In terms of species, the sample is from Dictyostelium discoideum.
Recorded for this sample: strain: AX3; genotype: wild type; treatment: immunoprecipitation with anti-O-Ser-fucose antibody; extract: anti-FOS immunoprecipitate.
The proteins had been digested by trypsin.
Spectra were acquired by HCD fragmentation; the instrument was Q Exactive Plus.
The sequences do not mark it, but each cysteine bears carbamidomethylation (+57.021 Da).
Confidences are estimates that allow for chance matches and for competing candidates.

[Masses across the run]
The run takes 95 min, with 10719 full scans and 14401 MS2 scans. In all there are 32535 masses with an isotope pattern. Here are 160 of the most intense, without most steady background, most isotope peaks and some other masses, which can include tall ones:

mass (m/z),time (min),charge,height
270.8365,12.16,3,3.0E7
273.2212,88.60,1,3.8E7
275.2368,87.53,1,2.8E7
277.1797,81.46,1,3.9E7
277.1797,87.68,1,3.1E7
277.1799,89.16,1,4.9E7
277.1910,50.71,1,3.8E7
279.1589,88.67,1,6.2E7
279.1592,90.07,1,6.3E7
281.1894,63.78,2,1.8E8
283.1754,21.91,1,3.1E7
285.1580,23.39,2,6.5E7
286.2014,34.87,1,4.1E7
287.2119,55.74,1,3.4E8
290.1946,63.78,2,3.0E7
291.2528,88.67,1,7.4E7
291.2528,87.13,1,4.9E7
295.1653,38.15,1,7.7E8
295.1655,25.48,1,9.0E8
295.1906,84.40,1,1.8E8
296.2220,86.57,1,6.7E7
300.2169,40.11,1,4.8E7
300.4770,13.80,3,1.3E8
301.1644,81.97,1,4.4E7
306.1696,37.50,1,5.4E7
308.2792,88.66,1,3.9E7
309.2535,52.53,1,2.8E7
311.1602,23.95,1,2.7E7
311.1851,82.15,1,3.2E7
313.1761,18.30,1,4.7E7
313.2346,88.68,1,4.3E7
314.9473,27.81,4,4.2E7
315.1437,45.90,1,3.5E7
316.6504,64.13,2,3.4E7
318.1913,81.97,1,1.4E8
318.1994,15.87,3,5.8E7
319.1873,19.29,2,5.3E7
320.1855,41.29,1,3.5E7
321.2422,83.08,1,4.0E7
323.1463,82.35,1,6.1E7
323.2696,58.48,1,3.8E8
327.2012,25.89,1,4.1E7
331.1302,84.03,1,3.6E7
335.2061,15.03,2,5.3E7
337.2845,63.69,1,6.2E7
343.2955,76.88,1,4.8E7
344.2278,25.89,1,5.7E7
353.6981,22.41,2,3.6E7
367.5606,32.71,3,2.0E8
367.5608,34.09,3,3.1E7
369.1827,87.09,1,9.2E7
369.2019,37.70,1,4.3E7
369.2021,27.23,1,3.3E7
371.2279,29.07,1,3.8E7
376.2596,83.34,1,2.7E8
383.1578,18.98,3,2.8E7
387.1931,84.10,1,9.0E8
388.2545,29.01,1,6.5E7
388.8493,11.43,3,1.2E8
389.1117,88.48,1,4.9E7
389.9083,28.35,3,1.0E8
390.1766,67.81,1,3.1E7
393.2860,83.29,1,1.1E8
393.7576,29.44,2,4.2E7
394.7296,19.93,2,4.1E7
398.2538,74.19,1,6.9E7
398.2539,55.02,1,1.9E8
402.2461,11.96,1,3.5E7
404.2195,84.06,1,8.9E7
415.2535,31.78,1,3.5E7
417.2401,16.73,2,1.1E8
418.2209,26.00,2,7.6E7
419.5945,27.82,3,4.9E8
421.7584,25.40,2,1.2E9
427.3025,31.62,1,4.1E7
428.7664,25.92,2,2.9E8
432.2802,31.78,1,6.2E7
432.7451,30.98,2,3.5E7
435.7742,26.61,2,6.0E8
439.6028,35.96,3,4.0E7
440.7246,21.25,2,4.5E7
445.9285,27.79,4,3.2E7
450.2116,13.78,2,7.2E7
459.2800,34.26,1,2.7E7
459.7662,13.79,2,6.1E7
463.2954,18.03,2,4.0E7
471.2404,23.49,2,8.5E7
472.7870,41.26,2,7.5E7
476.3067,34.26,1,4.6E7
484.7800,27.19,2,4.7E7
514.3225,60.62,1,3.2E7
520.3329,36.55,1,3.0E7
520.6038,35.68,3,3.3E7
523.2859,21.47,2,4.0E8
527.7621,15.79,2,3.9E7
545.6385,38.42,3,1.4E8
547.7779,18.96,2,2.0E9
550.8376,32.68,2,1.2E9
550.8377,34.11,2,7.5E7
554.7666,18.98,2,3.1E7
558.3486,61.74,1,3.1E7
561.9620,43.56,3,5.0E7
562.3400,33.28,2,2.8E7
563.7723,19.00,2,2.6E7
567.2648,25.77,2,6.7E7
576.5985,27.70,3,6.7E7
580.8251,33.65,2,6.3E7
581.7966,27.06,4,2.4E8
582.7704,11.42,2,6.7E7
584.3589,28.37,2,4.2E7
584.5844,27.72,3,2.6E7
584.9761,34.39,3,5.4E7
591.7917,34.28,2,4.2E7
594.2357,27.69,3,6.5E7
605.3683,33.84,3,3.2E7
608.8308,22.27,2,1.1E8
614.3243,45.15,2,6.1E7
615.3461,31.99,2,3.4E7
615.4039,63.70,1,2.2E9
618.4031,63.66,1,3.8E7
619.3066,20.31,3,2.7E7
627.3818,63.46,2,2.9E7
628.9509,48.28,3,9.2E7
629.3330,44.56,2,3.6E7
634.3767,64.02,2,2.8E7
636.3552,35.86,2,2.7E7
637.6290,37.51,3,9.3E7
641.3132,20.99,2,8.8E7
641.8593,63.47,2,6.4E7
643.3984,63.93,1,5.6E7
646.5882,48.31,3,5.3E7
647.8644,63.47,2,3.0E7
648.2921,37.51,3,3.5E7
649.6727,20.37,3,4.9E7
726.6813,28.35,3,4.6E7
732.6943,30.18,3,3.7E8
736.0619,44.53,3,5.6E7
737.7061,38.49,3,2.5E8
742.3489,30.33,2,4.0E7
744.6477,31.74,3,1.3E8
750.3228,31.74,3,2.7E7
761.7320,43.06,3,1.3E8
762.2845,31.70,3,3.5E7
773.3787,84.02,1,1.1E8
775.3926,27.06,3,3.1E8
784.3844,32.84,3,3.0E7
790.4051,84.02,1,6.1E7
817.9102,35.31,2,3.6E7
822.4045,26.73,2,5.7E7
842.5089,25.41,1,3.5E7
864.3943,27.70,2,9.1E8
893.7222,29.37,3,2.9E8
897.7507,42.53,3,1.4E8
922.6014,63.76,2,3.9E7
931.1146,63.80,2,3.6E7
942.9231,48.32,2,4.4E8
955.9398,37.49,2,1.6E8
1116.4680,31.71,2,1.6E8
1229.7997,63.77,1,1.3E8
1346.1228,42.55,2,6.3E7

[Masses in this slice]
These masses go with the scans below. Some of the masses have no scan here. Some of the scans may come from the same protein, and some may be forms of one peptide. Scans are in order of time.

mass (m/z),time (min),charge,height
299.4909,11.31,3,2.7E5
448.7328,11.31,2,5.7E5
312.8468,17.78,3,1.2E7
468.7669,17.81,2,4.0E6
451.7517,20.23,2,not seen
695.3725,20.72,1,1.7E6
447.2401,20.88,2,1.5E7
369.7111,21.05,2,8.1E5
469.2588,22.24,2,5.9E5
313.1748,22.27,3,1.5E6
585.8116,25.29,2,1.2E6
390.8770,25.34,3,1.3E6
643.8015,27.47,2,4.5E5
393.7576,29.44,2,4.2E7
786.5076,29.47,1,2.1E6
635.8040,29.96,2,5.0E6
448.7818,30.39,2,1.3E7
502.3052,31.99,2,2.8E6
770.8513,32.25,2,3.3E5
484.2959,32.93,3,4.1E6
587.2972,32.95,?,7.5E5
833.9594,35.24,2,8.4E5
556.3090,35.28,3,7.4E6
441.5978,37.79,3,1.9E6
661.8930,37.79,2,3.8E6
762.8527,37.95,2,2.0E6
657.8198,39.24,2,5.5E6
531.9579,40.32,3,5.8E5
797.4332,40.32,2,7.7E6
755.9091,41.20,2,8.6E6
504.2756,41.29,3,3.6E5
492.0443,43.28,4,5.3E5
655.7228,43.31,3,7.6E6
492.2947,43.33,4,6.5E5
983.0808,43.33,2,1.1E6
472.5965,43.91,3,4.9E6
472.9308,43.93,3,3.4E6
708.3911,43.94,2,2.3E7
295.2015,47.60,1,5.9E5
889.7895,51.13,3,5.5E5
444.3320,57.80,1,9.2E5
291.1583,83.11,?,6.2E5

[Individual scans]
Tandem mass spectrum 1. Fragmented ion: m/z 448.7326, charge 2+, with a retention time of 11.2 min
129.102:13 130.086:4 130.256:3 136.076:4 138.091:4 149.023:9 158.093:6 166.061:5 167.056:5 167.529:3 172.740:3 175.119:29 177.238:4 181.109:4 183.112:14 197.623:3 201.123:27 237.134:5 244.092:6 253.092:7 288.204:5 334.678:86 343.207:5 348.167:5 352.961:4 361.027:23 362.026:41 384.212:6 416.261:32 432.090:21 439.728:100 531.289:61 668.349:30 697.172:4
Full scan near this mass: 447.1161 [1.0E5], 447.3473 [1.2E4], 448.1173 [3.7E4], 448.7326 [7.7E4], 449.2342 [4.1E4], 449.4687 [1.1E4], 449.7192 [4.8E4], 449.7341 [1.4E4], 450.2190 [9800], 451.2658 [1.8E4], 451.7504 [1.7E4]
Sequence: EVHDQIR
Assignment confidence: 98%
Source protein: Transportin (tnpo, Q55CQ7)
Fragment matches: 439.728 precursor-H2O(2+), 334.678 y5(2+), 531.289 y4, 416.261 y3, 668.349 y5, 175.119 y1, 201.123 a2, 253.092 int HD, 244.092 int DQ, 384.212 y6(2+), 158.093 y1-NH3, 348.167 b3-H2O, 237.134 int VH, 288.204 y2

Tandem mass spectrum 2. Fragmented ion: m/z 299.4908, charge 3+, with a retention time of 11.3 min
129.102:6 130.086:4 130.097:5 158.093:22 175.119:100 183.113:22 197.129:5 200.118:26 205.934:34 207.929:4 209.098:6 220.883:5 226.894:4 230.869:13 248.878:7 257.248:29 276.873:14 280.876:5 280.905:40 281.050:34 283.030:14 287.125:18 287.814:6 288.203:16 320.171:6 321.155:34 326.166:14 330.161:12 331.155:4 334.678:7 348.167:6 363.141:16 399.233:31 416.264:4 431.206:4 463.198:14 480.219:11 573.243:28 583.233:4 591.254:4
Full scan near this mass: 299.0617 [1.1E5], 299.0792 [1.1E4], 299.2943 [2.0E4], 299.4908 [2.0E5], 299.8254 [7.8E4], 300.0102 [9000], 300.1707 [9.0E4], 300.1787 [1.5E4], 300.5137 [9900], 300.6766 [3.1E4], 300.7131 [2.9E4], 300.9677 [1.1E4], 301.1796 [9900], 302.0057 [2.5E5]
The same neutral mass as scan 1, at another charge and at about the same time. Shared peaks include that scan's y1, y2, y3 and y5(2+).
Sequence: EVHDQIR
Assignment confidence: 85%
Other candidates: other - 15%
Source protein: Transportin (tnpo, Q55CQ7)
Fragment matches: 175.119 y1, 399.233 y3-NH3, 200.118 y3-NH3(2+), 158.093 y1-NH3, 288.203 y2, 463.198 b4-H2O, 326.166 y5-NH3(2+), 480.219 int VHDQ, 334.678 y5(2+), 348.167 b3-H2O, 416.264 y3, 591.254 b5-H2O

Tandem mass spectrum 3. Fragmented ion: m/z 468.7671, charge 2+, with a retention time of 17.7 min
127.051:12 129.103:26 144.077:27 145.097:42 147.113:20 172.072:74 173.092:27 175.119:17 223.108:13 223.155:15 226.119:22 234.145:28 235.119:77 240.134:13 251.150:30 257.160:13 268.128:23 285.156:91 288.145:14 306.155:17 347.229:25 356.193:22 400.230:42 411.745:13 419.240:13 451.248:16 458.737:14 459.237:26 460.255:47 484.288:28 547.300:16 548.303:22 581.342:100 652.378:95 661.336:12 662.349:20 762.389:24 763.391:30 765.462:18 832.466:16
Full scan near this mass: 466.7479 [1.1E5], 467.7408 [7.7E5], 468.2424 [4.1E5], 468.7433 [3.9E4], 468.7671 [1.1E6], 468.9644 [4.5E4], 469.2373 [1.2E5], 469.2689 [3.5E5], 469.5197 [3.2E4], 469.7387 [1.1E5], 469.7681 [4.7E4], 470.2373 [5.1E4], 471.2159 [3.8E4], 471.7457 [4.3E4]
Sequence: NGLAPHLSK
Assignment confidence: 99%
Source protein: Transportin (tnpo, Q55CQ7)
Fragment matches: 581.342 y5, 652.378 y6, 285.156 b3, 235.119 int PH, 172.072 b2, 460.255 precursor-NH3(2+), 251.150 int HL, 484.288 y4, 234.145 y2, 144.077 a2, 129.103 y1-H2O, 347.229 y3, 268.128 b3-NH3, 356.193 b4, 147.113 y1, 765.462 y7, 306.155 int APH, 223.155 int HL-CO, 411.745 y8(2+), 257.160 a3, 419.240 int LAPH

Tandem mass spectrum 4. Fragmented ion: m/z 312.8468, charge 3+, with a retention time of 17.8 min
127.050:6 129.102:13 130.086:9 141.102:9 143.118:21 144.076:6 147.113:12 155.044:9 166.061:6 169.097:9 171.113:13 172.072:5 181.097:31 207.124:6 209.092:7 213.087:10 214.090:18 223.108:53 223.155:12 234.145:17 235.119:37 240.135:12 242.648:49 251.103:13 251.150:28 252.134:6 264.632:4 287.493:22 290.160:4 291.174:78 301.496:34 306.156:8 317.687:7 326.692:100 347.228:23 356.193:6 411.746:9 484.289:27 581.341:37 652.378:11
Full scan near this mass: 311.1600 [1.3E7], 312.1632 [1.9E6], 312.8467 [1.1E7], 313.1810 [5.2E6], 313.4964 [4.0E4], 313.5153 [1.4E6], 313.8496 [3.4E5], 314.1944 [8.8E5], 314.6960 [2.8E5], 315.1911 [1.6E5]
Same neutral mass as scan 3, in a different charge state and at about the same time. Shared peaks include scan 3's b4, y1, y2, y3, y4, y5, y6 and y8(2+).
Sequence: NGLAPHLSK
Assignment confidence: 99%
Source protein: Transportin (tnpo, Q55CQ7)
Fragment matches: 326.692 y6(2+), 291.174 y5(2+), 242.648 y4(2+), 235.119 int PH, 581.341 y5, 251.150 int HL, 484.289 y4, 347.228 y3, 143.118 int GL-CO, 234.145 y2, 171.113 int GL, 129.102 y1-H2O, 147.113 y1, 223.155 int HL-CO, 652.378 y6, 141.102 int AP-CO, 169.097 int AP, 155.044 b2-NH3, 130.086 y1-NH3, 411.746 y8(2+), 306.156 int APH, 317.687 y6-H2O(2+), 207.124 int PH-CO, 144.076 a2, 356.193 b4, 172.072 b2

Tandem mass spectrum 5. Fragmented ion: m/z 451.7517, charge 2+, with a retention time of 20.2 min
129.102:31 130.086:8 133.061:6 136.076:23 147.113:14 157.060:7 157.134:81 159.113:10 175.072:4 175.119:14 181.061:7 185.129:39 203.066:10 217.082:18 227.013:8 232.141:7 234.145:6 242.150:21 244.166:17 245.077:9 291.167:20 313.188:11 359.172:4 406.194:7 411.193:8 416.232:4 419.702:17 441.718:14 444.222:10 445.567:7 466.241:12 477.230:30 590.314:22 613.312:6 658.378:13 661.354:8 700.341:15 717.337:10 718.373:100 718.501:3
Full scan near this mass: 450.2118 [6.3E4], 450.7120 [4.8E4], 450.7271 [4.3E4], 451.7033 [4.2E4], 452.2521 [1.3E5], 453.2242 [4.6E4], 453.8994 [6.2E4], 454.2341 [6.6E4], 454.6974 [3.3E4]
Sequence: ALGAIADGSK
Assignment confidence: 99%
Source protein: Transportin (tnpo, Q55CQ7)
Fragment matches: 718.373 y8, 157.134 a2, 185.129 b2, 129.102 y1-H2O, 477.230 y5, 590.314 y6, 242.150 b3, 291.167 y3, 147.113 y1, 313.188 b4, 130.086 y1-NH3, 661.354 y7, 406.194 y4, 234.145 y2, 416.232 y9(2+)

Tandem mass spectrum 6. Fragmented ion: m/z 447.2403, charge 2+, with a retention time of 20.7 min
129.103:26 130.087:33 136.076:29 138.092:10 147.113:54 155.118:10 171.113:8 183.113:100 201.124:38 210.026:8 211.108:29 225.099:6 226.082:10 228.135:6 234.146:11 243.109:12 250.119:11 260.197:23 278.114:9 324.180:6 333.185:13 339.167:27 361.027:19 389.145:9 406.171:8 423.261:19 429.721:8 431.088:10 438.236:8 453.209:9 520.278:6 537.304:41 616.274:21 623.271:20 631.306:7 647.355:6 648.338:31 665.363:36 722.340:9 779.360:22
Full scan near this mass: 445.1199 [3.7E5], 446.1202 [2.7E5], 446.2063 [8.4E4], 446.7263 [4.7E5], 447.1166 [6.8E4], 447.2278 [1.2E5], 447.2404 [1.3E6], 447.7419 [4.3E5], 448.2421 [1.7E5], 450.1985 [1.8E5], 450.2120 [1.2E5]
Sequence: EVQNYIK
Assignment confidence: 98%
Source protein: Transportin (tnpo, Q55CQ7)
Fragment matches: 147.113 y1, 537.304 y4, 201.124 a2, 665.363 y5, 130.087 y1-NH3, 648.338 y5-NH3, 136.076 immonium Y, 211.108 b2-H2O, 339.167 b3-H2O, 129.103 y1-H2O, 260.197 y2, 616.274 b5-H2O, 423.261 y3, 333.185 y5(2+), 243.109 int QN, 250.119 int NY-CO, 278.114 int NY, 453.209 b4-H2O, 438.236 precursor-H2O(2+), 406.171 int QNY, 520.278 y4-NH3, 228.135 int VQ

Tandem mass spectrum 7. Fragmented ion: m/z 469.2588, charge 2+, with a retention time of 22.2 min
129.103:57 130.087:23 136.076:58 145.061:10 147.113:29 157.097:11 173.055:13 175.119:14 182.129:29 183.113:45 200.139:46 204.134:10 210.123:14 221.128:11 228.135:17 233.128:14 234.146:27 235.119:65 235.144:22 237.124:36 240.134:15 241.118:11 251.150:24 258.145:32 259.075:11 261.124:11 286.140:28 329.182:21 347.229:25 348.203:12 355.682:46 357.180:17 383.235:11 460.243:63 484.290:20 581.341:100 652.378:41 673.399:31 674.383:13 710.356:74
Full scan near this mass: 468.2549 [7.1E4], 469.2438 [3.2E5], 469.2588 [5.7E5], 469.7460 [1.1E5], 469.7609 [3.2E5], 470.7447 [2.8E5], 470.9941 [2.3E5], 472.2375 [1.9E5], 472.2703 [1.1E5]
Compared with scan 3, this peptide measures about 0.98 Da heavier. Shared peaks include scan 3's y1, y2, y3, y4, y5 and y6. Moved by the same mass: scan 3's b2 to 173.055, b3 to 286.140, b4 to 357.180.
Sequence: N[Deamidated]GLAPHLSK
Assignment confidence: 95%
Source protein: Transportin (tnpo, Q55CQ7)
Fragment matches: 581.341 y5, 129.103 y1-H2O, 652.378 y6, 258.145 a3, 147.113 y1, 286.140 b3, 234.146 y2, 347.229 y3, 130.087 y1-NH3, 329.182 a4, 484.290 y4, 357.180 b4, 173.055 b2, 348.203 int PHL, 383.235 y7(2+), 145.061 a2

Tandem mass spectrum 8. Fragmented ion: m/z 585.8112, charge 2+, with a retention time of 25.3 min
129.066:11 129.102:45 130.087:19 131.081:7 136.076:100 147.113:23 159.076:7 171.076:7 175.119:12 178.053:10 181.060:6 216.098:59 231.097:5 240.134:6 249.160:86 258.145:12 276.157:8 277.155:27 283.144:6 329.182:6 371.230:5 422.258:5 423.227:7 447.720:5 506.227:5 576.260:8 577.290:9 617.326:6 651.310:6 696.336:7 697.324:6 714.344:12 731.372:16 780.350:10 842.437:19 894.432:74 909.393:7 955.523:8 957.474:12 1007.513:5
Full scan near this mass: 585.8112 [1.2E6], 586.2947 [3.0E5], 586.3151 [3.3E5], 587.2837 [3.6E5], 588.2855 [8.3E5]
Sequence: TNIKQYFEK
Assignment confidence: 99%
Source protein: Transportin (tnpo, Q55CQ7)
Fragment matches: 136.076 immonium Y, 216.098 b2, 129.102 y1-H2O, 147.113 y1, 130.087 y1-NH3, 842.437 y6, 731.372 b6-NH3, 714.344 y5, 258.145 y2-H2O, 577.290 precursor-NH3(2+), 955.523 y7, 276.157 y2, 423.227 y3, 696.336 y5-H2O, 697.324 y5-NH3, 329.182 b3

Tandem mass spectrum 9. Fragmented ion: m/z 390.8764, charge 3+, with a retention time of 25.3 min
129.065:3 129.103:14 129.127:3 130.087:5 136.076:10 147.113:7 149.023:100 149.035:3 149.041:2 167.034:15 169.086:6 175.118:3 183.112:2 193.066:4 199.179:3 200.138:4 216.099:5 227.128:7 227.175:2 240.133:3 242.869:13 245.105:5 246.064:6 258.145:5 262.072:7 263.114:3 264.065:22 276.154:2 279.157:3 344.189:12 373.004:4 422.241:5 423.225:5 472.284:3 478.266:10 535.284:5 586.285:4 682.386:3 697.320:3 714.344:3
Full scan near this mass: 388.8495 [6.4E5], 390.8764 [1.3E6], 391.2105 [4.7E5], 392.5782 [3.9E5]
Same neutral mass as scan 8, at another charge and at about the same time. The peaks in common include that scan's b2, y1, y2, y3 and y5.
Sequence: TNIKQYFEK
Assignment confidence: 99%
Source protein: Transportin (tnpo, Q55CQ7)
Fragment matches: 129.103 y1-H2O, 136.076 immonium Y, 478.266 y7(2+), 147.113 y1, 535.284 y8(2+), 423.225 y3, 216.099 b2, 258.145 y2-H2O, 130.087 y1-NH3, 586.285 y4, 714.344 y5, 697.320 y5-NH3, 276.154 y2

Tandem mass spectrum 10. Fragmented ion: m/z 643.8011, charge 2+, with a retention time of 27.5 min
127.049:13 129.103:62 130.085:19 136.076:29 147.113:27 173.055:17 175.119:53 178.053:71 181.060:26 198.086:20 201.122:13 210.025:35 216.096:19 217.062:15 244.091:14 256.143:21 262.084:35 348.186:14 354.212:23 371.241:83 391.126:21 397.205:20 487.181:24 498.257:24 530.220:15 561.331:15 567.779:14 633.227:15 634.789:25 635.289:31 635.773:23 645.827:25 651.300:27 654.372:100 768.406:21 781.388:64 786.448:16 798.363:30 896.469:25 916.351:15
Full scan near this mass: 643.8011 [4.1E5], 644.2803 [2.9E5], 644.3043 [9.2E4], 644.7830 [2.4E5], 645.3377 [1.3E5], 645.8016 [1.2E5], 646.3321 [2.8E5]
Sequence: M[Oxidation]NEQNPWPVR
Assignment confidence: 99%
Source protein: Transportin (tnpo, Q55CQ7)
Fragment matches: 654.372 y5, 371.241 y3, 175.119 y1, 262.084 b2, 635.289 precursor-NH3(2+), 634.789 precursor-H2O(2+), 896.469 y7, 354.212 y3-NH3, 391.126 b3, 768.406 y6, 198.086 b2-CH4SO, 916.351 b7, 633.227 b5

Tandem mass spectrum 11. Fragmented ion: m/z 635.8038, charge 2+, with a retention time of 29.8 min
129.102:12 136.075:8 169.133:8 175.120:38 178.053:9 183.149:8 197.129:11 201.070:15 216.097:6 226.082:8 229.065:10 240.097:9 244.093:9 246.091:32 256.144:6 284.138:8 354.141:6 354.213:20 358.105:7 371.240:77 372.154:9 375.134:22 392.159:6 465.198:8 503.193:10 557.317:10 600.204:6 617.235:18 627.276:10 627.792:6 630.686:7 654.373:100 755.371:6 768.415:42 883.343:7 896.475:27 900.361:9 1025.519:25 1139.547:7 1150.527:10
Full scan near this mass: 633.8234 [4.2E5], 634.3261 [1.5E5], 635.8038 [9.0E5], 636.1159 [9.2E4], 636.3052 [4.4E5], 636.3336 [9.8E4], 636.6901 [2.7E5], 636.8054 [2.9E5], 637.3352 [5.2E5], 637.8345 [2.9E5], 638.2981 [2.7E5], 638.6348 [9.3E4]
Against scan 10, the neutral mass is about 15.99 Da lighter. Recurring here: scan 10's y1, y3, y5, y6 and y7. Moved by the same mass: scan 10's b2 to 246.091, b3 to 375.134, b5 to 617.235, b7 to 900.361.
Sequence: MNEQNPWPVR
Assignment confidence: 99%
Source protein: Transportin (tnpo, Q55CQ7)
Fragment matches: 654.373 y5, 371.240 y3, 768.415 y6, 175.120 y1, 246.091 b2, 896.475 y7, 1025.519 y8, 375.134 b3, 354.213 y3-NH3, 617.235 b5, 197.129 int PV, 229.065 b2-NH3, 557.317 y4, 503.193 b4, 244.093 int NE, 372.154 int NEQ, 900.361 b7, 169.133 int PV-CO, 284.138 int PW, 226.082 int NE-H2O, 358.105 b3-NH3, 883.343 b7-NH3, 354.141 int NEQ-H2O, 256.144 int PW-CO, 600.204 b5-NH3, 216.097 int NE-CO

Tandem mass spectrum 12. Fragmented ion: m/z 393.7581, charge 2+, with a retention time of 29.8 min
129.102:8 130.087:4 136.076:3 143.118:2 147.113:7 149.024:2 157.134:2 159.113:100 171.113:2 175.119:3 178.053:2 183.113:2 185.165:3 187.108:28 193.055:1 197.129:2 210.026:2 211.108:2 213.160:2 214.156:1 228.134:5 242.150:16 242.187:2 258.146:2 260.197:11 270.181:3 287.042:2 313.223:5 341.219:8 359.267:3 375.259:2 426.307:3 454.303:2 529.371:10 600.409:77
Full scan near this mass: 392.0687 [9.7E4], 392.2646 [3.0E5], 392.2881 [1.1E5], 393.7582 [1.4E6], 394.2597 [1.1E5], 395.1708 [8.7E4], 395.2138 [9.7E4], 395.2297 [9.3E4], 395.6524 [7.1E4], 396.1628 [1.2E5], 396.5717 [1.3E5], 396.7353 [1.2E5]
Sequence: SVAGLVLK
Assignment confidence: 99%
Source protein: Transportin (tnpo, Q55CQ7)
Fragment matches: 159.113 a2, 600.409 y6, 187.108 b2, 242.150 int AGL, 260.197 y2, 529.371 y5, 341.219 int VAGL, 129.102 y1-H2O, 147.113 y1, 228.134 int VAG, 130.087 y1-NH3, 270.181 int GLV, 185.165 int LV-CO, 359.267 y3, 242.187 y2-H2O, 171.113 int VA, 213.160 int LV, 258.146 b3, 143.118 int VA-CO

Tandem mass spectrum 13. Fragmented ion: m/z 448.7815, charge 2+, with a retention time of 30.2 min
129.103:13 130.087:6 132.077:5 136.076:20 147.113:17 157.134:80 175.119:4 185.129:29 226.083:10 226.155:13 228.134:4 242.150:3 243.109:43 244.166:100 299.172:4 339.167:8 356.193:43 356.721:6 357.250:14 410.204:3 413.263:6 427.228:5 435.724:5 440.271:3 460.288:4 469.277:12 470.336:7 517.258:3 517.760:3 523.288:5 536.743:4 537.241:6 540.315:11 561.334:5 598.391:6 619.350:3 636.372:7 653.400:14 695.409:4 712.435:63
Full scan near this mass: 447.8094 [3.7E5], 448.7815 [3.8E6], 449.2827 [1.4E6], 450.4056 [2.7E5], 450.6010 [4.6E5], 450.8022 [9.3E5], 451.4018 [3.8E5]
Sequence: ALNQLIPK
Assignment confidence: 99%
Source protein: Transportin (tnpo, Q55CQ7)
Fragment matches: 244.166 y2, 157.134 a2, 712.435 y6, 243.109 int NQ, 356.193 int LNQ, 185.129 b2, 147.113 y1, 653.400 b6, 357.250 y3, 129.103 y1-H2O, 226.155 y2-H2O, 469.277 int LNQL, 540.315 b5, 470.336 y4, 636.372 b6-NH3, 130.087 y1-NH3, 598.391 y5, 413.263 y7(2+), 356.721 y6(2+), 427.228 b4, 523.288 b5-NH3, 695.409 y6-NH3, 228.134 int LN, 299.172 b3, 410.204 b4-NH3, 242.150 int QL, 440.271 precursor-NH3(2+)

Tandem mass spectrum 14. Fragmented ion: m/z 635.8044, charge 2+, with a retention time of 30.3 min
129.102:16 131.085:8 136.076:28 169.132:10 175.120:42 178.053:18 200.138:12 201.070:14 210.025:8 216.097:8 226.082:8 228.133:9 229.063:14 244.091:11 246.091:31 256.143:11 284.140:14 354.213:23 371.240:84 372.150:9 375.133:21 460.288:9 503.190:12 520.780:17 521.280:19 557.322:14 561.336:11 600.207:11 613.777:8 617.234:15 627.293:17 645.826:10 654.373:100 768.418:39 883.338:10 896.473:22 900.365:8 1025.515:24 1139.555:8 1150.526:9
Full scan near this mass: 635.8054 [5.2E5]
Same precursor as scan 11. The peaks in common include scan 11's b7, y1, y3, y4, y5, y6, y7 and y8.
Sequence: MNEQNPWPVR
Assignment confidence: 99%
Source protein: Transportin (tnpo, Q55CQ7)
Fragment matches: 654.373 y5, 371.240 y3, 175.120 y1, 768.418 y6, 246.091 b2, 1025.515 y8, 354.213 y3-NH3, 896.473 y7, 375.133 b3, 627.293 precursor-NH3(2+), 617.234 b5, 229.063 b2-NH3, 284.140 int PW, 557.322 y4, 503.190 b4, 244.091 int NE, 256.143 int PW-CO, 600.207 b5-NH3, 883.338 b7-NH3, 372.150 int NEQ, 900.365 b7, 216.097 int NE-CO, 1139.555 y9, 226.082 int NE-H2O

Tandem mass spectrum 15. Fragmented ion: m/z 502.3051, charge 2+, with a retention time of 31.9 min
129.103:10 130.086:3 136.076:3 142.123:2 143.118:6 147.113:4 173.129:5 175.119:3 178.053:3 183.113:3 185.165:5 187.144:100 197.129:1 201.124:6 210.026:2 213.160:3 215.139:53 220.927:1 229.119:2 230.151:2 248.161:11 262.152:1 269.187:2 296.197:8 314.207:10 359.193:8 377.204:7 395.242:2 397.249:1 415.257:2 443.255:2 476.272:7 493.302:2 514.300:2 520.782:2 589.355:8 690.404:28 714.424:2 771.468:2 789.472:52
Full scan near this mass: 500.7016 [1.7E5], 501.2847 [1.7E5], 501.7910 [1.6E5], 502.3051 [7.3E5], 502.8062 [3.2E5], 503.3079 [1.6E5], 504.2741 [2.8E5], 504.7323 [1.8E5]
Sequence: TLVTLVETK
Assignment confidence: 99%
Source protein: Transportin (tnpo, Q55CQ7)
Fragment matches: 187.144 a2, 215.139 b2, 789.472 y7, 690.404 y6, 248.161 y2, 129.103 y1-H2O, 314.207 b3, 359.193 y3-H2O, 296.197 b3-H2O, 589.355 y5, 476.272 y4, 377.204 y3, 201.124 int VT, 173.129 int VT-CO, 185.165 int LV-CO, 147.113 y1, 213.160 int LV, 130.086 y1-NH3, 183.113 int VT-H2O, 415.257 b4, 230.151 y2-H2O, 229.119 int VE, 395.242 y7(2+), 771.468 y7-H2O, 493.302 precursor-H2O(2+), 397.249 b4-H2O, 197.129 b2-H2O

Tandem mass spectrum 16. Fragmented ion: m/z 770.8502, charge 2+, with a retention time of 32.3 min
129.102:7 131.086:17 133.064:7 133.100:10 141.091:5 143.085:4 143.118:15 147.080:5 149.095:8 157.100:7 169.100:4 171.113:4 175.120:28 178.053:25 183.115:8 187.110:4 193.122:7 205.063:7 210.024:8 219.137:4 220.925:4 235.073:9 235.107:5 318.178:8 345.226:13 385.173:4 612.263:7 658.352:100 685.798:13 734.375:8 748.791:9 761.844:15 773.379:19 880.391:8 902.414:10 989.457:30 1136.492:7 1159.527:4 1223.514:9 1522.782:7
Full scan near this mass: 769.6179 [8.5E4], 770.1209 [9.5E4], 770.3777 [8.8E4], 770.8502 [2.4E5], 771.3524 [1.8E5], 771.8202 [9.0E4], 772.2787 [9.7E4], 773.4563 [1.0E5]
Sequence: GIFSM[Oxidation]SEDPSEAVR
Assignment confidence: 99%
Source protein: Transportin (tnpo, Q55CQ7)
Fragment matches: 658.352 y6, 989.457 y9, 175.120 y1, 773.379 y7, 761.844 precursor-H2O(2+), 143.118 a2, 345.226 y3, 685.798 y12(2+), 902.414 y8, 1223.514 y11, 235.073 int SM[Oxidation], 318.178 b3, 1136.492 y10, 612.263 y11(2+), 235.107 int FS, 385.173 int PSEA, 171.113 b2, 1159.527 y11-CH4SO

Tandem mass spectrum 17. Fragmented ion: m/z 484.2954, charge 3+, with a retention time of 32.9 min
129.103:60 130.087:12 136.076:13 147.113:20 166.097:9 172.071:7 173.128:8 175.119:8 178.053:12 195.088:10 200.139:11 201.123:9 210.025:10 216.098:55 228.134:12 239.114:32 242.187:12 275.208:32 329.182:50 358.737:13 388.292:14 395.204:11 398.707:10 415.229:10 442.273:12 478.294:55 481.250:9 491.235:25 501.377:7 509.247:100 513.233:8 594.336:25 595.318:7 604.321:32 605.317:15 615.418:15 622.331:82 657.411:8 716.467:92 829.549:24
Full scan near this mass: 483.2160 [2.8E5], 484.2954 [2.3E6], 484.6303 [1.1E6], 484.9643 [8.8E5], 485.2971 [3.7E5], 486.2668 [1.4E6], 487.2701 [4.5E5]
Sequence: HTVGNIITNLIKK
Assignment confidence: 99%
Source protein: Transportin (tnpo, Q55CQ7)
Fragment matches: 509.247 b5, 716.467 y6, 622.331 b6, 129.103 y1-H2O, 216.098 int TN, 478.294 precursor-H2O(3+), 329.182 int ITN, 275.208 y2, 239.114 b2, 604.321 b6-H2O, 491.235 b5-H2O, 594.336 a6, 829.549 y7, 147.113 y1, 615.418 y5, 388.292 y3, 358.737 y6(2+), 242.187 int IK, 228.134 int NI, 130.087 y1-NH3, 395.204 b4, 200.139 int NI-CO, 481.250 a5, 201.123 int TV, 657.411 y12(2+), 173.128 int TV-CO, 172.071 int GN, 501.377 y4

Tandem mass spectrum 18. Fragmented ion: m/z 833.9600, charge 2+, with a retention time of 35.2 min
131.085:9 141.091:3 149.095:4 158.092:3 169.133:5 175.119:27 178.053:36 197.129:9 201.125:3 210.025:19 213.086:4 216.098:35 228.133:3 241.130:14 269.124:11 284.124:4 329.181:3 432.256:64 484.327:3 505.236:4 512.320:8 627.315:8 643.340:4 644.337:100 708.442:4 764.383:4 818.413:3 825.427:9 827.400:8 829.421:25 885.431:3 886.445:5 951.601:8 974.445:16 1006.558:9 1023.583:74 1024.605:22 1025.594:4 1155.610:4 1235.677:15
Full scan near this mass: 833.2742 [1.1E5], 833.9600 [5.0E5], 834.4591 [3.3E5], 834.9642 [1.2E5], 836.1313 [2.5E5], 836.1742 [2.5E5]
Sequence: REILPVLSDPDASVR
Assignment confidence: 90%
Source protein: Transportin (tnpo, Q55CQ7)
Fragment matches: 644.337 y6, 1023.583 b9, 432.256 y4, 175.119 y1, 269.124 b2-NH3, 1006.558 b9-NH3, 197.129 int PV, 627.315 y6-NH3, 512.320 b4, 169.133 int PV-CO, 1155.610 y11, 213.086 int DP, 708.442 b6, 284.124 int PDA, 158.092 y1-NH3, 484.327 a4, 201.125 int LS

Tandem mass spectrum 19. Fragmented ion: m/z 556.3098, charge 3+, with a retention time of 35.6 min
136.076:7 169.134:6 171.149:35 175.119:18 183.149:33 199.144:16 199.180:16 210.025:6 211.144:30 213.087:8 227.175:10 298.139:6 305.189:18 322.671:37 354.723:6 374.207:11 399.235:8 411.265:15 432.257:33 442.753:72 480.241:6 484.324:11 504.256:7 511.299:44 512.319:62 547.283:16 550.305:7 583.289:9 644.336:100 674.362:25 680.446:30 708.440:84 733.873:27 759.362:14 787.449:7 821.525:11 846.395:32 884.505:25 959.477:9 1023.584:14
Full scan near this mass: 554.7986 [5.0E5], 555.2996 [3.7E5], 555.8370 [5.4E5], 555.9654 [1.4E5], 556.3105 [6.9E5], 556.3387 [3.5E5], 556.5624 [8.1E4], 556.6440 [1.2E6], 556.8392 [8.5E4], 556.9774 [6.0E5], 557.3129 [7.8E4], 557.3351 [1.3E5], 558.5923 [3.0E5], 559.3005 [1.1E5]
The same neutral mass as scan 18, in a different charge state and at about the same time. Recurring here: scan 18's b4, b6, b9, y1, y4 and y6.
Sequence: REILPVLSDPDASVR
Assignment confidence: 99%
Source protein: Transportin (tnpo, Q55CQ7)
Fragment matches: 644.336 y6, 708.440 b6, 512.319 b4, 322.671 y6(2+), 183.149 int LP-CO, 432.257 y4, 846.395 y8, 211.144 int LP, 680.446 a6, 175.119 y1, 305.189 b5(2+), 547.283 y5, 199.180 int IL-CO, 411.265 b7(2+), 1023.584 b9, 759.362 y7, 821.525 b7, 484.324 a4, 227.175 int IL, 959.477 y9, 399.235 b3, 213.087 int DP, 550.305 precursor-H2O(3+), 480.241 y9(2+), 354.723 b6(2+)

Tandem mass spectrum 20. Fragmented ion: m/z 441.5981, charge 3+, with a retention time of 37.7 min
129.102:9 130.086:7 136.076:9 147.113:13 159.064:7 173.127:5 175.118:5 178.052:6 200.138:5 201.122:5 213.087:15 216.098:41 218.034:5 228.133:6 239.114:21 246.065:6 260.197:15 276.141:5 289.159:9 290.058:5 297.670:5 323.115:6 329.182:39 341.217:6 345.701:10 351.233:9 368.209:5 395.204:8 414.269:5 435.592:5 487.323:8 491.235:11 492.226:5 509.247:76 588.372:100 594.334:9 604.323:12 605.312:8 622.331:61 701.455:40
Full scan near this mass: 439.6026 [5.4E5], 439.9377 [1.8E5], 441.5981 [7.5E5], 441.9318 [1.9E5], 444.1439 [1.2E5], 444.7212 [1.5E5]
Compared with scan 17, this peptide measures about 128.09 Da lighter. The peaks in common include scan 17's b2, b4, b5, b6 and y1. Moved by the same mass: scan 17's y3 to 260.197 (y2 here), y5 to 487.323 (y4 here), y6 to 588.372 (y5 here), y7 to 701.455 (y6 here).
Sequence: HTVGNIITNLIK
Assignment confidence: 99%
Source protein: Transportin (tnpo, Q55CQ7)
Fragment matches: 588.372 y5, 509.247 b5, 622.331 b6, 216.098 int TN, 701.455 y6, 329.182 int ITN, 239.114 b2, 260.197 y2, 147.113 y1, 604.323 b6-H2O, 491.235 b5-H2O, 594.334 a6, 129.102 y1-H2O, 351.233 y6(2+), 487.323 y4, 395.204 b4, 130.086 y1-NH3, 341.217 int NII, 228.133 int NI, 200.138 int NI-CO, 492.226 b5-NH3, 435.592 precursor-H2O(3+), 201.122 int TV, 368.209 b7(2+), 173.127 int TV-CO

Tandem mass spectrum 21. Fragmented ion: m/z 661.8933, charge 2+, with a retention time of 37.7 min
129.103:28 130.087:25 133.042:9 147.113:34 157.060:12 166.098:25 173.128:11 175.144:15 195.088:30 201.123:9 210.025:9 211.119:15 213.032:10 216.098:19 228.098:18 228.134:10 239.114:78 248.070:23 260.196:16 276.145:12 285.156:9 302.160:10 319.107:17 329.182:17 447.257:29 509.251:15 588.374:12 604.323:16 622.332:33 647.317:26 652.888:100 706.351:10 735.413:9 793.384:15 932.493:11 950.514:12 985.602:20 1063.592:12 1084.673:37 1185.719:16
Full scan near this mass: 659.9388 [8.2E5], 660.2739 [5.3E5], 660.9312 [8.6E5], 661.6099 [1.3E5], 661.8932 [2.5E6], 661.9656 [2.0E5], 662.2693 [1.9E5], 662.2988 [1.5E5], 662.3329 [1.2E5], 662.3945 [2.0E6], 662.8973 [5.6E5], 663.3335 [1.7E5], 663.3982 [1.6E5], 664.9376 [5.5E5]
The same neutral mass as scan 20, in a different charge state and at about the same time. Recurring here: that scan's b2, b5, b6, y1, y2 and y5.
Sequence: HTVGNIITNLIK
Assignment confidence: 99%
Source protein: Transportin (tnpo, Q55CQ7)
Fragment matches: 652.888 precursor-H2O(2+), 239.114 b2, 1084.673 y10, 147.113 y1, 622.332 b6, 129.103 y1-H2O, 130.087 y1-NH3, 985.602 y9, 216.098 int TN, 329.182 int ITN, 260.196 y2, 604.323 b6-H2O, 1185.719 y11, 509.251 b5, 211.119 a2, 950.514 b9, 588.374 y5, 1063.592 b10, 173.128 int TV-CO, 932.493 b9-H2O, 228.134 int NI, 201.123 int TV, 285.156 int GNI, 735.413 b7

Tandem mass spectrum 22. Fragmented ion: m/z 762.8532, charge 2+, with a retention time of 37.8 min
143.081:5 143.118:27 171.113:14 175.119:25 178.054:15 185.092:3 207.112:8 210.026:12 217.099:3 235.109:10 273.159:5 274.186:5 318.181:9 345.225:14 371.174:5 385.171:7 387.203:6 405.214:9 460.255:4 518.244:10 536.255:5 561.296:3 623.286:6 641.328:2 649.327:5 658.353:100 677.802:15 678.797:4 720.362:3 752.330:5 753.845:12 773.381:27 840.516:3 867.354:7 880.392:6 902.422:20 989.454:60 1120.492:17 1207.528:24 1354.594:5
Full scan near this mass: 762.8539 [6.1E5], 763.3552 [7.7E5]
Compared with scan 16, this peptide measures about 15.99 Da lighter. Shared peaks include that scan's b2, b3, y1, y3, y6, y7, y8 and y9. Shifted by that mass, divided by the ion's charge: scan 16's y10 to 1120.492, y11 to 1207.528, y12(2+) to 677.802.
Sequence: GIFSMSEDPSEAVR
Assignment confidence: 99%
Source protein: Transportin (tnpo, Q55CQ7)
Fragment matches: 658.353 y6, 989.454 y9, 143.118 a2, 773.381 y7, 175.119 y1, 1207.528 y11, 902.422 y8, 1120.492 y10, 677.802 y12(2+), 171.113 b2, 345.225 y3, 753.845 precursor-H2O(2+), 235.109 int FS, 518.244 b5-H2O, 318.181 b3, 405.214 b4, 207.112 int FS-CO, 867.354 b8, 385.171 int PSEA, 623.286 b6, 387.203 b4-H2O, 274.186 y2, 536.255 b5, 752.330 b7, 1354.594 y12, 217.099 int FS-H2O, 185.092 int PS, 561.296 y5, 641.328 y6-NH3

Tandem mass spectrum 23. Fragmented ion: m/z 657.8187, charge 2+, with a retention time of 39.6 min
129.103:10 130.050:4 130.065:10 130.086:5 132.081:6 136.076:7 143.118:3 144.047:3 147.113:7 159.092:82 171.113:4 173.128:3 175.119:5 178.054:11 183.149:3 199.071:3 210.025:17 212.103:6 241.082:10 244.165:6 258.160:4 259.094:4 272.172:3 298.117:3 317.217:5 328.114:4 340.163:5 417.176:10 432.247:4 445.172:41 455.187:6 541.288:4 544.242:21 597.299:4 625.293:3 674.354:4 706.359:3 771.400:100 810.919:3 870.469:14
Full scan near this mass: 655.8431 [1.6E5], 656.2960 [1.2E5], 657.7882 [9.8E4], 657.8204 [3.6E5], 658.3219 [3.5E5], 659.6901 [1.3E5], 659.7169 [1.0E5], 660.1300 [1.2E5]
Sequence: [Acetyl]-SEWVPNQDGLK
Assignment confidence: 99%
Source protein: Transportin (tnpo, Q55CQ7)
Fragment matches: 771.400 y7, 159.092 immonium W, 445.172 b3, 544.242 b4, 870.469 y8, 241.082 b2-H2O, 129.103 y1-H2O, 417.176 a3, 147.113 y1, 455.187 int PNQD, 212.103 int PN, 317.217 y3, 340.163 int PNQ, 130.086 y1-NH3, 130.050 b1, 432.247 y4, 259.094 b2, 674.354 y6, 171.113 int GL, 143.118 int GL-CO, 625.293 int PNQDGL

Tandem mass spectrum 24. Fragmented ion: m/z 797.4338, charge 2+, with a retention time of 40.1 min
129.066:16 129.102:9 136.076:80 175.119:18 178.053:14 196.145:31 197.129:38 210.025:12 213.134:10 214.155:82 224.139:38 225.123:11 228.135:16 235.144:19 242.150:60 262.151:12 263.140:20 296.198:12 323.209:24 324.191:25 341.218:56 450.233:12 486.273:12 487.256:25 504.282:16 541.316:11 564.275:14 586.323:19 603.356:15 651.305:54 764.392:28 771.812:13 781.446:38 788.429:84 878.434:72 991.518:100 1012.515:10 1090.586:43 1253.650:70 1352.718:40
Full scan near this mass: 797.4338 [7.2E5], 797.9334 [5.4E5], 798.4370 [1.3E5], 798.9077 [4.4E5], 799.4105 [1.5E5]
Sequence: QLVYVLNLSNSTSR
Assignment confidence: 99%
Source protein: Transportin (tnpo, Q55CQ7)
Fragment matches: 991.518 y9, 788.429 precursor-H2O(2+), 214.155 a2, 136.076 immonium Y, 878.434 y8, 1253.650 y11, 242.150 b2, 341.218 b3, 651.305 y6, 1090.586 y10, 1352.718 y12, 224.139 b2-H2O, 764.392 y7, 324.191 b3-NH3, 487.256 b4-NH3, 323.209 b3-H2O, 263.140 int VY, 235.144 int VY-CO, 586.323 b5-NH3, 175.119 y1, 228.135 int LN, 504.282 b4, 603.356 b5, 564.275 y5, 262.151 y2, 486.273 b4-H2O, 450.233 y4, 225.123 b2-NH3

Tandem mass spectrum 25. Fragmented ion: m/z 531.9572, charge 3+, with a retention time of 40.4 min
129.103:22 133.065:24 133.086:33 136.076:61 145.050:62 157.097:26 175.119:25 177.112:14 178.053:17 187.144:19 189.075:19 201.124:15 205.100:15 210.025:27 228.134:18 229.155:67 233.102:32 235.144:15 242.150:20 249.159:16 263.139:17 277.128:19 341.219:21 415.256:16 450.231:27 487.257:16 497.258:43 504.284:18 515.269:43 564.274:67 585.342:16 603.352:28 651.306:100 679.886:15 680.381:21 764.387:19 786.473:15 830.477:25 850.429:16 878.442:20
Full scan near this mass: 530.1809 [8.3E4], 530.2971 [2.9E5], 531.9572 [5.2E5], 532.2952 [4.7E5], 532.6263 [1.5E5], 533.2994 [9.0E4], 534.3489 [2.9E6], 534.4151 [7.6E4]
The same neutral mass as scan 24, at another charge and at about the same time. The peaks in common include that scan's b4, b5, y1, y4, y5, y6, y7 and y8.
Sequence: QLVYVLNLSNSTSR
Assignment confidence: 99%
Source protein: Transportin (tnpo, Q55CQ7)
Fragment matches: 651.306 y6, 564.274 y5, 136.076 immonium Y, 603.352 b5, 450.231 y4, 175.119 y1, 830.477 b7, 341.219 b3, 242.150 b2, 878.442 y8, 764.387 y7, 228.134 int LN, 504.284 b4, 263.139 int VY, 585.342 b5-H2O, 487.257 b4-NH3, 201.124 int LS, 235.144 int VY-CO

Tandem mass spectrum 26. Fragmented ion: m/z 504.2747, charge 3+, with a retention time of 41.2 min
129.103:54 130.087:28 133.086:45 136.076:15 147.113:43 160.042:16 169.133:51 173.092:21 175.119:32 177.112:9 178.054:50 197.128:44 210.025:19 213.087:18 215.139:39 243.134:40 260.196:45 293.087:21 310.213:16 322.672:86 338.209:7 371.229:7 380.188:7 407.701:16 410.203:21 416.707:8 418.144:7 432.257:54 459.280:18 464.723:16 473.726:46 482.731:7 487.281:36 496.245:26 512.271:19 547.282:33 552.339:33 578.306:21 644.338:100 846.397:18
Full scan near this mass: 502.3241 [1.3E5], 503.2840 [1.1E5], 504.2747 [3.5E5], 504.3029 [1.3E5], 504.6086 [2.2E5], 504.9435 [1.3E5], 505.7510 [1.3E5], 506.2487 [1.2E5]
Compared with scan 18, this peptide measures about 156.10 Da lighter. The peaks in common include scan 18's y1, y4 and y6. Moved by the same mass: that scan's b6 to 552.339 (b5 here).
Sequence: EILPVLSDPDASVR
Assignment confidence: 99%
Source protein: Transportin (tnpo, Q55CQ7)
Fragment matches: 644.338 y6, 322.672 y6(2+), 432.257 y4, 243.134 b2, 215.139 a2, 552.339 b5, 547.282 y5, 175.119 y1, 578.306 y11(2+), 512.271 int PVLSD, 846.397 y8, 310.213 int LPV, 338.209 b3-H2O, 380.188 y7(2+)

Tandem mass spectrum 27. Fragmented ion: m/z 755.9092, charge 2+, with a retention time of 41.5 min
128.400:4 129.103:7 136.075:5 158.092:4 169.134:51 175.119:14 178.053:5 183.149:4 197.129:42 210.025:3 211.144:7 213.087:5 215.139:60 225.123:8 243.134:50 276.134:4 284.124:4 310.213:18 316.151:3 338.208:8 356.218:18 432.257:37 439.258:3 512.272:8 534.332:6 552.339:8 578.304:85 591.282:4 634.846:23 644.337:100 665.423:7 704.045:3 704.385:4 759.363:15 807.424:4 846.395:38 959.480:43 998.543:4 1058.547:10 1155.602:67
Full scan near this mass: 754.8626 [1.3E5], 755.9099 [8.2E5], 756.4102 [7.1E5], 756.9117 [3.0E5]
The same neutral mass as scan 26, at another charge and at about the same time. The peaks in common include that scan's b2, b5, y1, y4, y6, y8 and y11(2+).
Sequence: EILPVLSDPDASVR
Assignment confidence: 99%
Source protein: Transportin (tnpo, Q55CQ7)
Fragment matches: 644.337 y6, 578.304 y11(2+), 1155.602 y11, 215.139 a2, 169.134 int PV-CO, 243.134 b2, 959.480 y9, 197.129 int PV, 846.395 y8, 432.257 y4, 634.846 y12(2+), 310.213 int LPV, 356.218 b3, 759.363 y7, 175.119 y1, 1058.547 y10, 225.123 b2-H2O, 338.208 b3-H2O, 552.339 b5, 512.272 int PVLSD, 211.144 int LP, 665.423 b6, 534.332 b5-H2O, 213.087 int DP, 183.149 int LP-CO, 284.124 int PDA, 158.092 y1-NH3, 316.151 int LSD

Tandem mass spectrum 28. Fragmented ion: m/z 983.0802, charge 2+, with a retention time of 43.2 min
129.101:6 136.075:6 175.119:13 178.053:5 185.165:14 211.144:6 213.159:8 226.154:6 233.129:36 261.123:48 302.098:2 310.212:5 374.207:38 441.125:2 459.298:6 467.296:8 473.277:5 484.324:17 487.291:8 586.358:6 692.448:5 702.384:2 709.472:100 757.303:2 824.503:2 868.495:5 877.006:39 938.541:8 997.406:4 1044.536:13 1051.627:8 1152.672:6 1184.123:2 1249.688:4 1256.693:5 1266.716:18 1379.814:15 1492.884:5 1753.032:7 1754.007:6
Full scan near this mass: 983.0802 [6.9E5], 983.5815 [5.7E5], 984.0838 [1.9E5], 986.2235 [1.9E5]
Sequence: VIPYLINTLNDPKPLVR
Assignment confidence: 99%
Source protein: Transportin (tnpo, Q55CQ7)
Fragment matches: 709.472 y6, 261.123 int PY, 877.006 y15(2+), 374.207 int IPY, 233.129 int PY-CO, 1266.716 y11, 484.324 y4, 1379.814 y12, 185.165 a2, 175.119 y1, 938.541 y8, 487.291 int IPYL, 1051.627 y9, 213.159 b2, 467.296 y4-NH3, 226.154 int PK, 586.358 b5, 1152.672 y10, 136.075 immonium Y, 211.144 int IP, 692.448 y6-NH3, 868.495 y15-NH3(2+), 310.212 b3, 1256.693 b11, 473.277 b4, 1492.884 y13, 1249.688 y11-NH3, 702.384 int PYLINT, 824.503 y7

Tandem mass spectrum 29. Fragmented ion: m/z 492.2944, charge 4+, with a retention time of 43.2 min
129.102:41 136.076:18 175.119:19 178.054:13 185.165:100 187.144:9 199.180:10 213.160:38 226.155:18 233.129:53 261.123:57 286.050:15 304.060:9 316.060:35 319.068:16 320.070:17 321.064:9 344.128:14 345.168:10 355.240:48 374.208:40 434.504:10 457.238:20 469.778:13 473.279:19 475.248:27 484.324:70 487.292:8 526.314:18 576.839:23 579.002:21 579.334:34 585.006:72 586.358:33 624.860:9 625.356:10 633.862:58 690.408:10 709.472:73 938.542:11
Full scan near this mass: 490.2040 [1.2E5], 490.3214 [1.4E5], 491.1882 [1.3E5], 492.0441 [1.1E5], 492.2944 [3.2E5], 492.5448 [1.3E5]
Sequence: VIPYLINTLNDPKPLVR selected as M+1
Assignment confidence: 99%
Source protein: Transportin (tnpo, Q55CQ7)
Fragment matches: 185.165 a2, 709.472 y6, 585.006 y15(3+), 484.324 y4, 633.862 y11(2+), 261.123 int PY, 233.129 int PY-CO, 355.240 y6(2+), 374.208 int IPY, 213.160 b2, 586.358 b5, 576.839 y10(2+), 175.119 y1, 473.279 b4, 226.155 int PK, 526.314 y9(2+), 136.076 immonium Y, 469.778 y8(2+), 938.542 y8, 625.356 y11-H2O(2+) isotope, 690.408 y12(2+), 624.860 y11-H2O(2+), 487.292 int IPYL

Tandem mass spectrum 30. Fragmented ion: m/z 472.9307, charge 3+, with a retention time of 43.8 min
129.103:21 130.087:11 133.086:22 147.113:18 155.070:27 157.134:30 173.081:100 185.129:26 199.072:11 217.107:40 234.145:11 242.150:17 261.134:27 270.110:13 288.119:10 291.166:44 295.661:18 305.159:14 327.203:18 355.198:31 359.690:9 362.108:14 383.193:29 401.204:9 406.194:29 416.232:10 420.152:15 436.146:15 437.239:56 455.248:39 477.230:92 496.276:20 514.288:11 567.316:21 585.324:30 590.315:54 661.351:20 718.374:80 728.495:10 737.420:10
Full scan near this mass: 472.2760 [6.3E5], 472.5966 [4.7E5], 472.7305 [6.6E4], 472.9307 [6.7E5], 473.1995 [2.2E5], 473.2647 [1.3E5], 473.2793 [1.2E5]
Sequence: ESAILALGAIADGSK selected as M+1
Assignment confidence: 99%
Source protein: Transportin (tnpo, Q55CQ7)
Fragment matches: 477.230 y5, 718.374 y8, 590.315 y6, 291.166 y3, 585.324 b6, 157.134 int AI-CO, 406.194 y4, 383.193 b4-H2O, 185.129 int AI, 567.316 b6-H2O, 129.103 y1-H2O, 661.351 y7, 496.276 b5-H2O, 295.661 y6(2+), 147.113 y1, 242.150 int ALG, 270.110 b3-H2O, 130.087 y1-NH3, 514.288 b5, 234.145 y2, 199.072 b2-H2O, 737.420 b8-H2O, 288.119 b3, 416.232 y9(2+), 359.690 y8(2+), 401.204 b4

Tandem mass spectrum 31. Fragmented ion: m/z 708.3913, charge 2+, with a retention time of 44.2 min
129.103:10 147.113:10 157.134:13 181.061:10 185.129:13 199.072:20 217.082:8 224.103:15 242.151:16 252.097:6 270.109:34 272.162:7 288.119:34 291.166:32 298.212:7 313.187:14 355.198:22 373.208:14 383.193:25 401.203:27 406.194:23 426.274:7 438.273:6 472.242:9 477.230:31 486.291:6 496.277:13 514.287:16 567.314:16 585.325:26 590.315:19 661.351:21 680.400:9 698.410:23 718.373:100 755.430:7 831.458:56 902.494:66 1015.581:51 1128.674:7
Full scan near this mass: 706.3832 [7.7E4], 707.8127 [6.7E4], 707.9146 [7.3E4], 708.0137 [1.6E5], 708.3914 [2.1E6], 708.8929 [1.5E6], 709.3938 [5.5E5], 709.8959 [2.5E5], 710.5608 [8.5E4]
Relative to scan 5, the neutral mass is about 513.28 Da heavier. Shared peaks include scan 5's y1, y3, y4, y5, y6, y7 and y8. Moved by the same mass: that scan's b2 to 698.410 (b7 here), b3 to 755.430 (b8 here).
Sequence: ESAILALGAIADGSK
Assignment confidence: 99%
Source protein: Transportin (tnpo, Q55CQ7)
Fragment matches: 718.373 y8, 902.494 y10, 831.458 y9, 1015.581 y11, 270.109 b3-H2O, 288.119 b3, 291.166 y3, 477.230 y5, 401.203 b4, 585.325 b6, 383.193 b4-H2O, 698.410 b7, 406.194 y4, 661.351 y7, 199.072 b2-H2O, 590.315 y6, 567.314 b6-H2O, 242.151 int ALG, 514.287 b5, 313.187 int ALGA, 373.208 a4, 157.134 int AI-CO, 496.277 b5-H2O, 185.129 int AI, 129.103 y1-H2O, 147.113 y1, 680.400 b7-H2O, 217.082 b2, 272.162 int SAI, 298.212 int AIL, 755.430 b8, 486.291 a5

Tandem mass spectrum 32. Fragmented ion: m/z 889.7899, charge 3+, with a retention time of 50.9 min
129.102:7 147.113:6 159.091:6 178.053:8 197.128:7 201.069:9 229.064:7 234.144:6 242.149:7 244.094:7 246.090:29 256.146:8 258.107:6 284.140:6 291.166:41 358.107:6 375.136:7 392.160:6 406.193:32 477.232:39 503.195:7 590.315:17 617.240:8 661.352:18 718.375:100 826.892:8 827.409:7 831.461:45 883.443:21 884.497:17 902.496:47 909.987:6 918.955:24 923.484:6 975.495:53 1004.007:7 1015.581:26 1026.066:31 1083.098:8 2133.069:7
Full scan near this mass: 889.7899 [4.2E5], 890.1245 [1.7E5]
Compared with scan 31, the neutral mass is about 1251.58 Da heavier. Recurring here: that scan's y4, y5, y6, y7, y8, y9, y10 and y11.
Sequence: MNEQNPWPVRESAILALGAIADGSK
Assignment confidence: 99%
Source protein: Transportin (tnpo, Q55CQ7)
Fragment matches: 718.375 y8, 975.495 b17(2+), 902.496 y10, 831.461 y9, 291.166 y3, 477.232 y5, 406.193 y4, 1026.066 y20(2+), 246.090 b2, 1015.581 y11, 918.955 b16(2+), 883.443 b15(2+), 661.352 y7, 590.315 y6, 884.497 y18(2+), 256.146 int PW-CO, 617.240 b5, 826.892 b14(2+), 1083.098 y21(2+), 244.094 int NE, 503.195 b4, 229.064 b2-NH3, 375.136 b3, 1004.007 b18(2+), 129.102 y1-H2O, 197.128 int PV, 242.149 int ALG, 284.140 int PW, 147.113 y1, 234.144 y2, 159.091 immonium W, 358.107 b3-NH3, 258.107 int EQ

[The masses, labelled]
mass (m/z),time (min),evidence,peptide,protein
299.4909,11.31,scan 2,EVHDQIR,tnpo
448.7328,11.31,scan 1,EVHDQIR,tnpo
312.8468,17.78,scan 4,NGLAPHLSK,tnpo
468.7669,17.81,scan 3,NGLAPHLSK,tnpo
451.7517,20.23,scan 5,ALGAIADGSK,tnpo
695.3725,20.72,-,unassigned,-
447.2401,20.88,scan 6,EVQNYIK,tnpo
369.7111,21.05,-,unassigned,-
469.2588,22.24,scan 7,N[Deamidated]GLAPHLSK,tnpo
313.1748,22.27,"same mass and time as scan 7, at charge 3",N[Deamidated]GLAPHLSK,tnpo
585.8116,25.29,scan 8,TNIKQYFEK,tnpo
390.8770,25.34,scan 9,TNIKQYFEK,tnpo
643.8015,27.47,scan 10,M[Oxidation]NEQNPWPVR,tnpo
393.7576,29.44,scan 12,SVAGLVLK,tnpo
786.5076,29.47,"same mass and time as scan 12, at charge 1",SVAGLVLK,tnpo
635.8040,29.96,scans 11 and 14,MNEQNPWPVR,tnpo
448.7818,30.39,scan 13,ALNQLIPK,tnpo
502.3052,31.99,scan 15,TLVTLVETK,tnpo
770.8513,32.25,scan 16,GIFSM[Oxidation]SEDPSEAVR,tnpo
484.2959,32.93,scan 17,HTVGNIITNLIKK,tnpo
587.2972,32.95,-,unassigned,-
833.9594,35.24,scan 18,REILPVLSDPDASVR,tnpo
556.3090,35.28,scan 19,REILPVLSDPDASVR,tnpo
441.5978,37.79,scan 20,HTVGNIITNLIK,tnpo
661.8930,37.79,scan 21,HTVGNIITNLIK,tnpo
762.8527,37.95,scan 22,GIFSMSEDPSEAVR,tnpo
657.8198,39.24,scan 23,[Acetyl]-SEWVPNQDGLK,tnpo
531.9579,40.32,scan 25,QLVYVLNLSNSTSR,tnpo
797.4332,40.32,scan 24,QLVYVLNLSNSTSR,tnpo
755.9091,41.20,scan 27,EILPVLSDPDASVR,tnpo
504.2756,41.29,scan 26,EILPVLSDPDASVR,tnpo
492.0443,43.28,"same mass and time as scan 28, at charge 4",VIPYLINTLNDPKPLVR,tnpo
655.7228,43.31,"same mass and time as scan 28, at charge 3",VIPYLINTLNDPKPLVR,tnpo
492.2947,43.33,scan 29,VIPYLINTLNDPKPLVR selected as M+1,tnpo
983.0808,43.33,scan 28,VIPYLINTLNDPKPLVR,tnpo
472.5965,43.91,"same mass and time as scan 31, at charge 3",ESAILALGAIADGSK,tnpo
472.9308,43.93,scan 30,ESAILALGAIADGSK selected as M+1,tnpo
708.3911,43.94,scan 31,ESAILALGAIADGSK,tnpo
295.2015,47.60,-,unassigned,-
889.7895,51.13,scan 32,MNEQNPWPVRESAILALGAIADGSK,tnpo
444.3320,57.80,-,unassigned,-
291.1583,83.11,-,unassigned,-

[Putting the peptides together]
- Scans 1, 2, 3, 4, 5, 6, 7, 8, 9, 10, 11, 12, 13, 14, 15, 16, 17, 18, 19, 20, 21, 22, 23, 24, 25, 26, 27, 28, 29, 30, 31 and 32: 19 peptides of Transportin (tnpo, Q55CQ7). These scans cover residues 2-33, 64-80, 84-118, 169-176, 217-230, 236-244 and 439-489 of its 931 residues.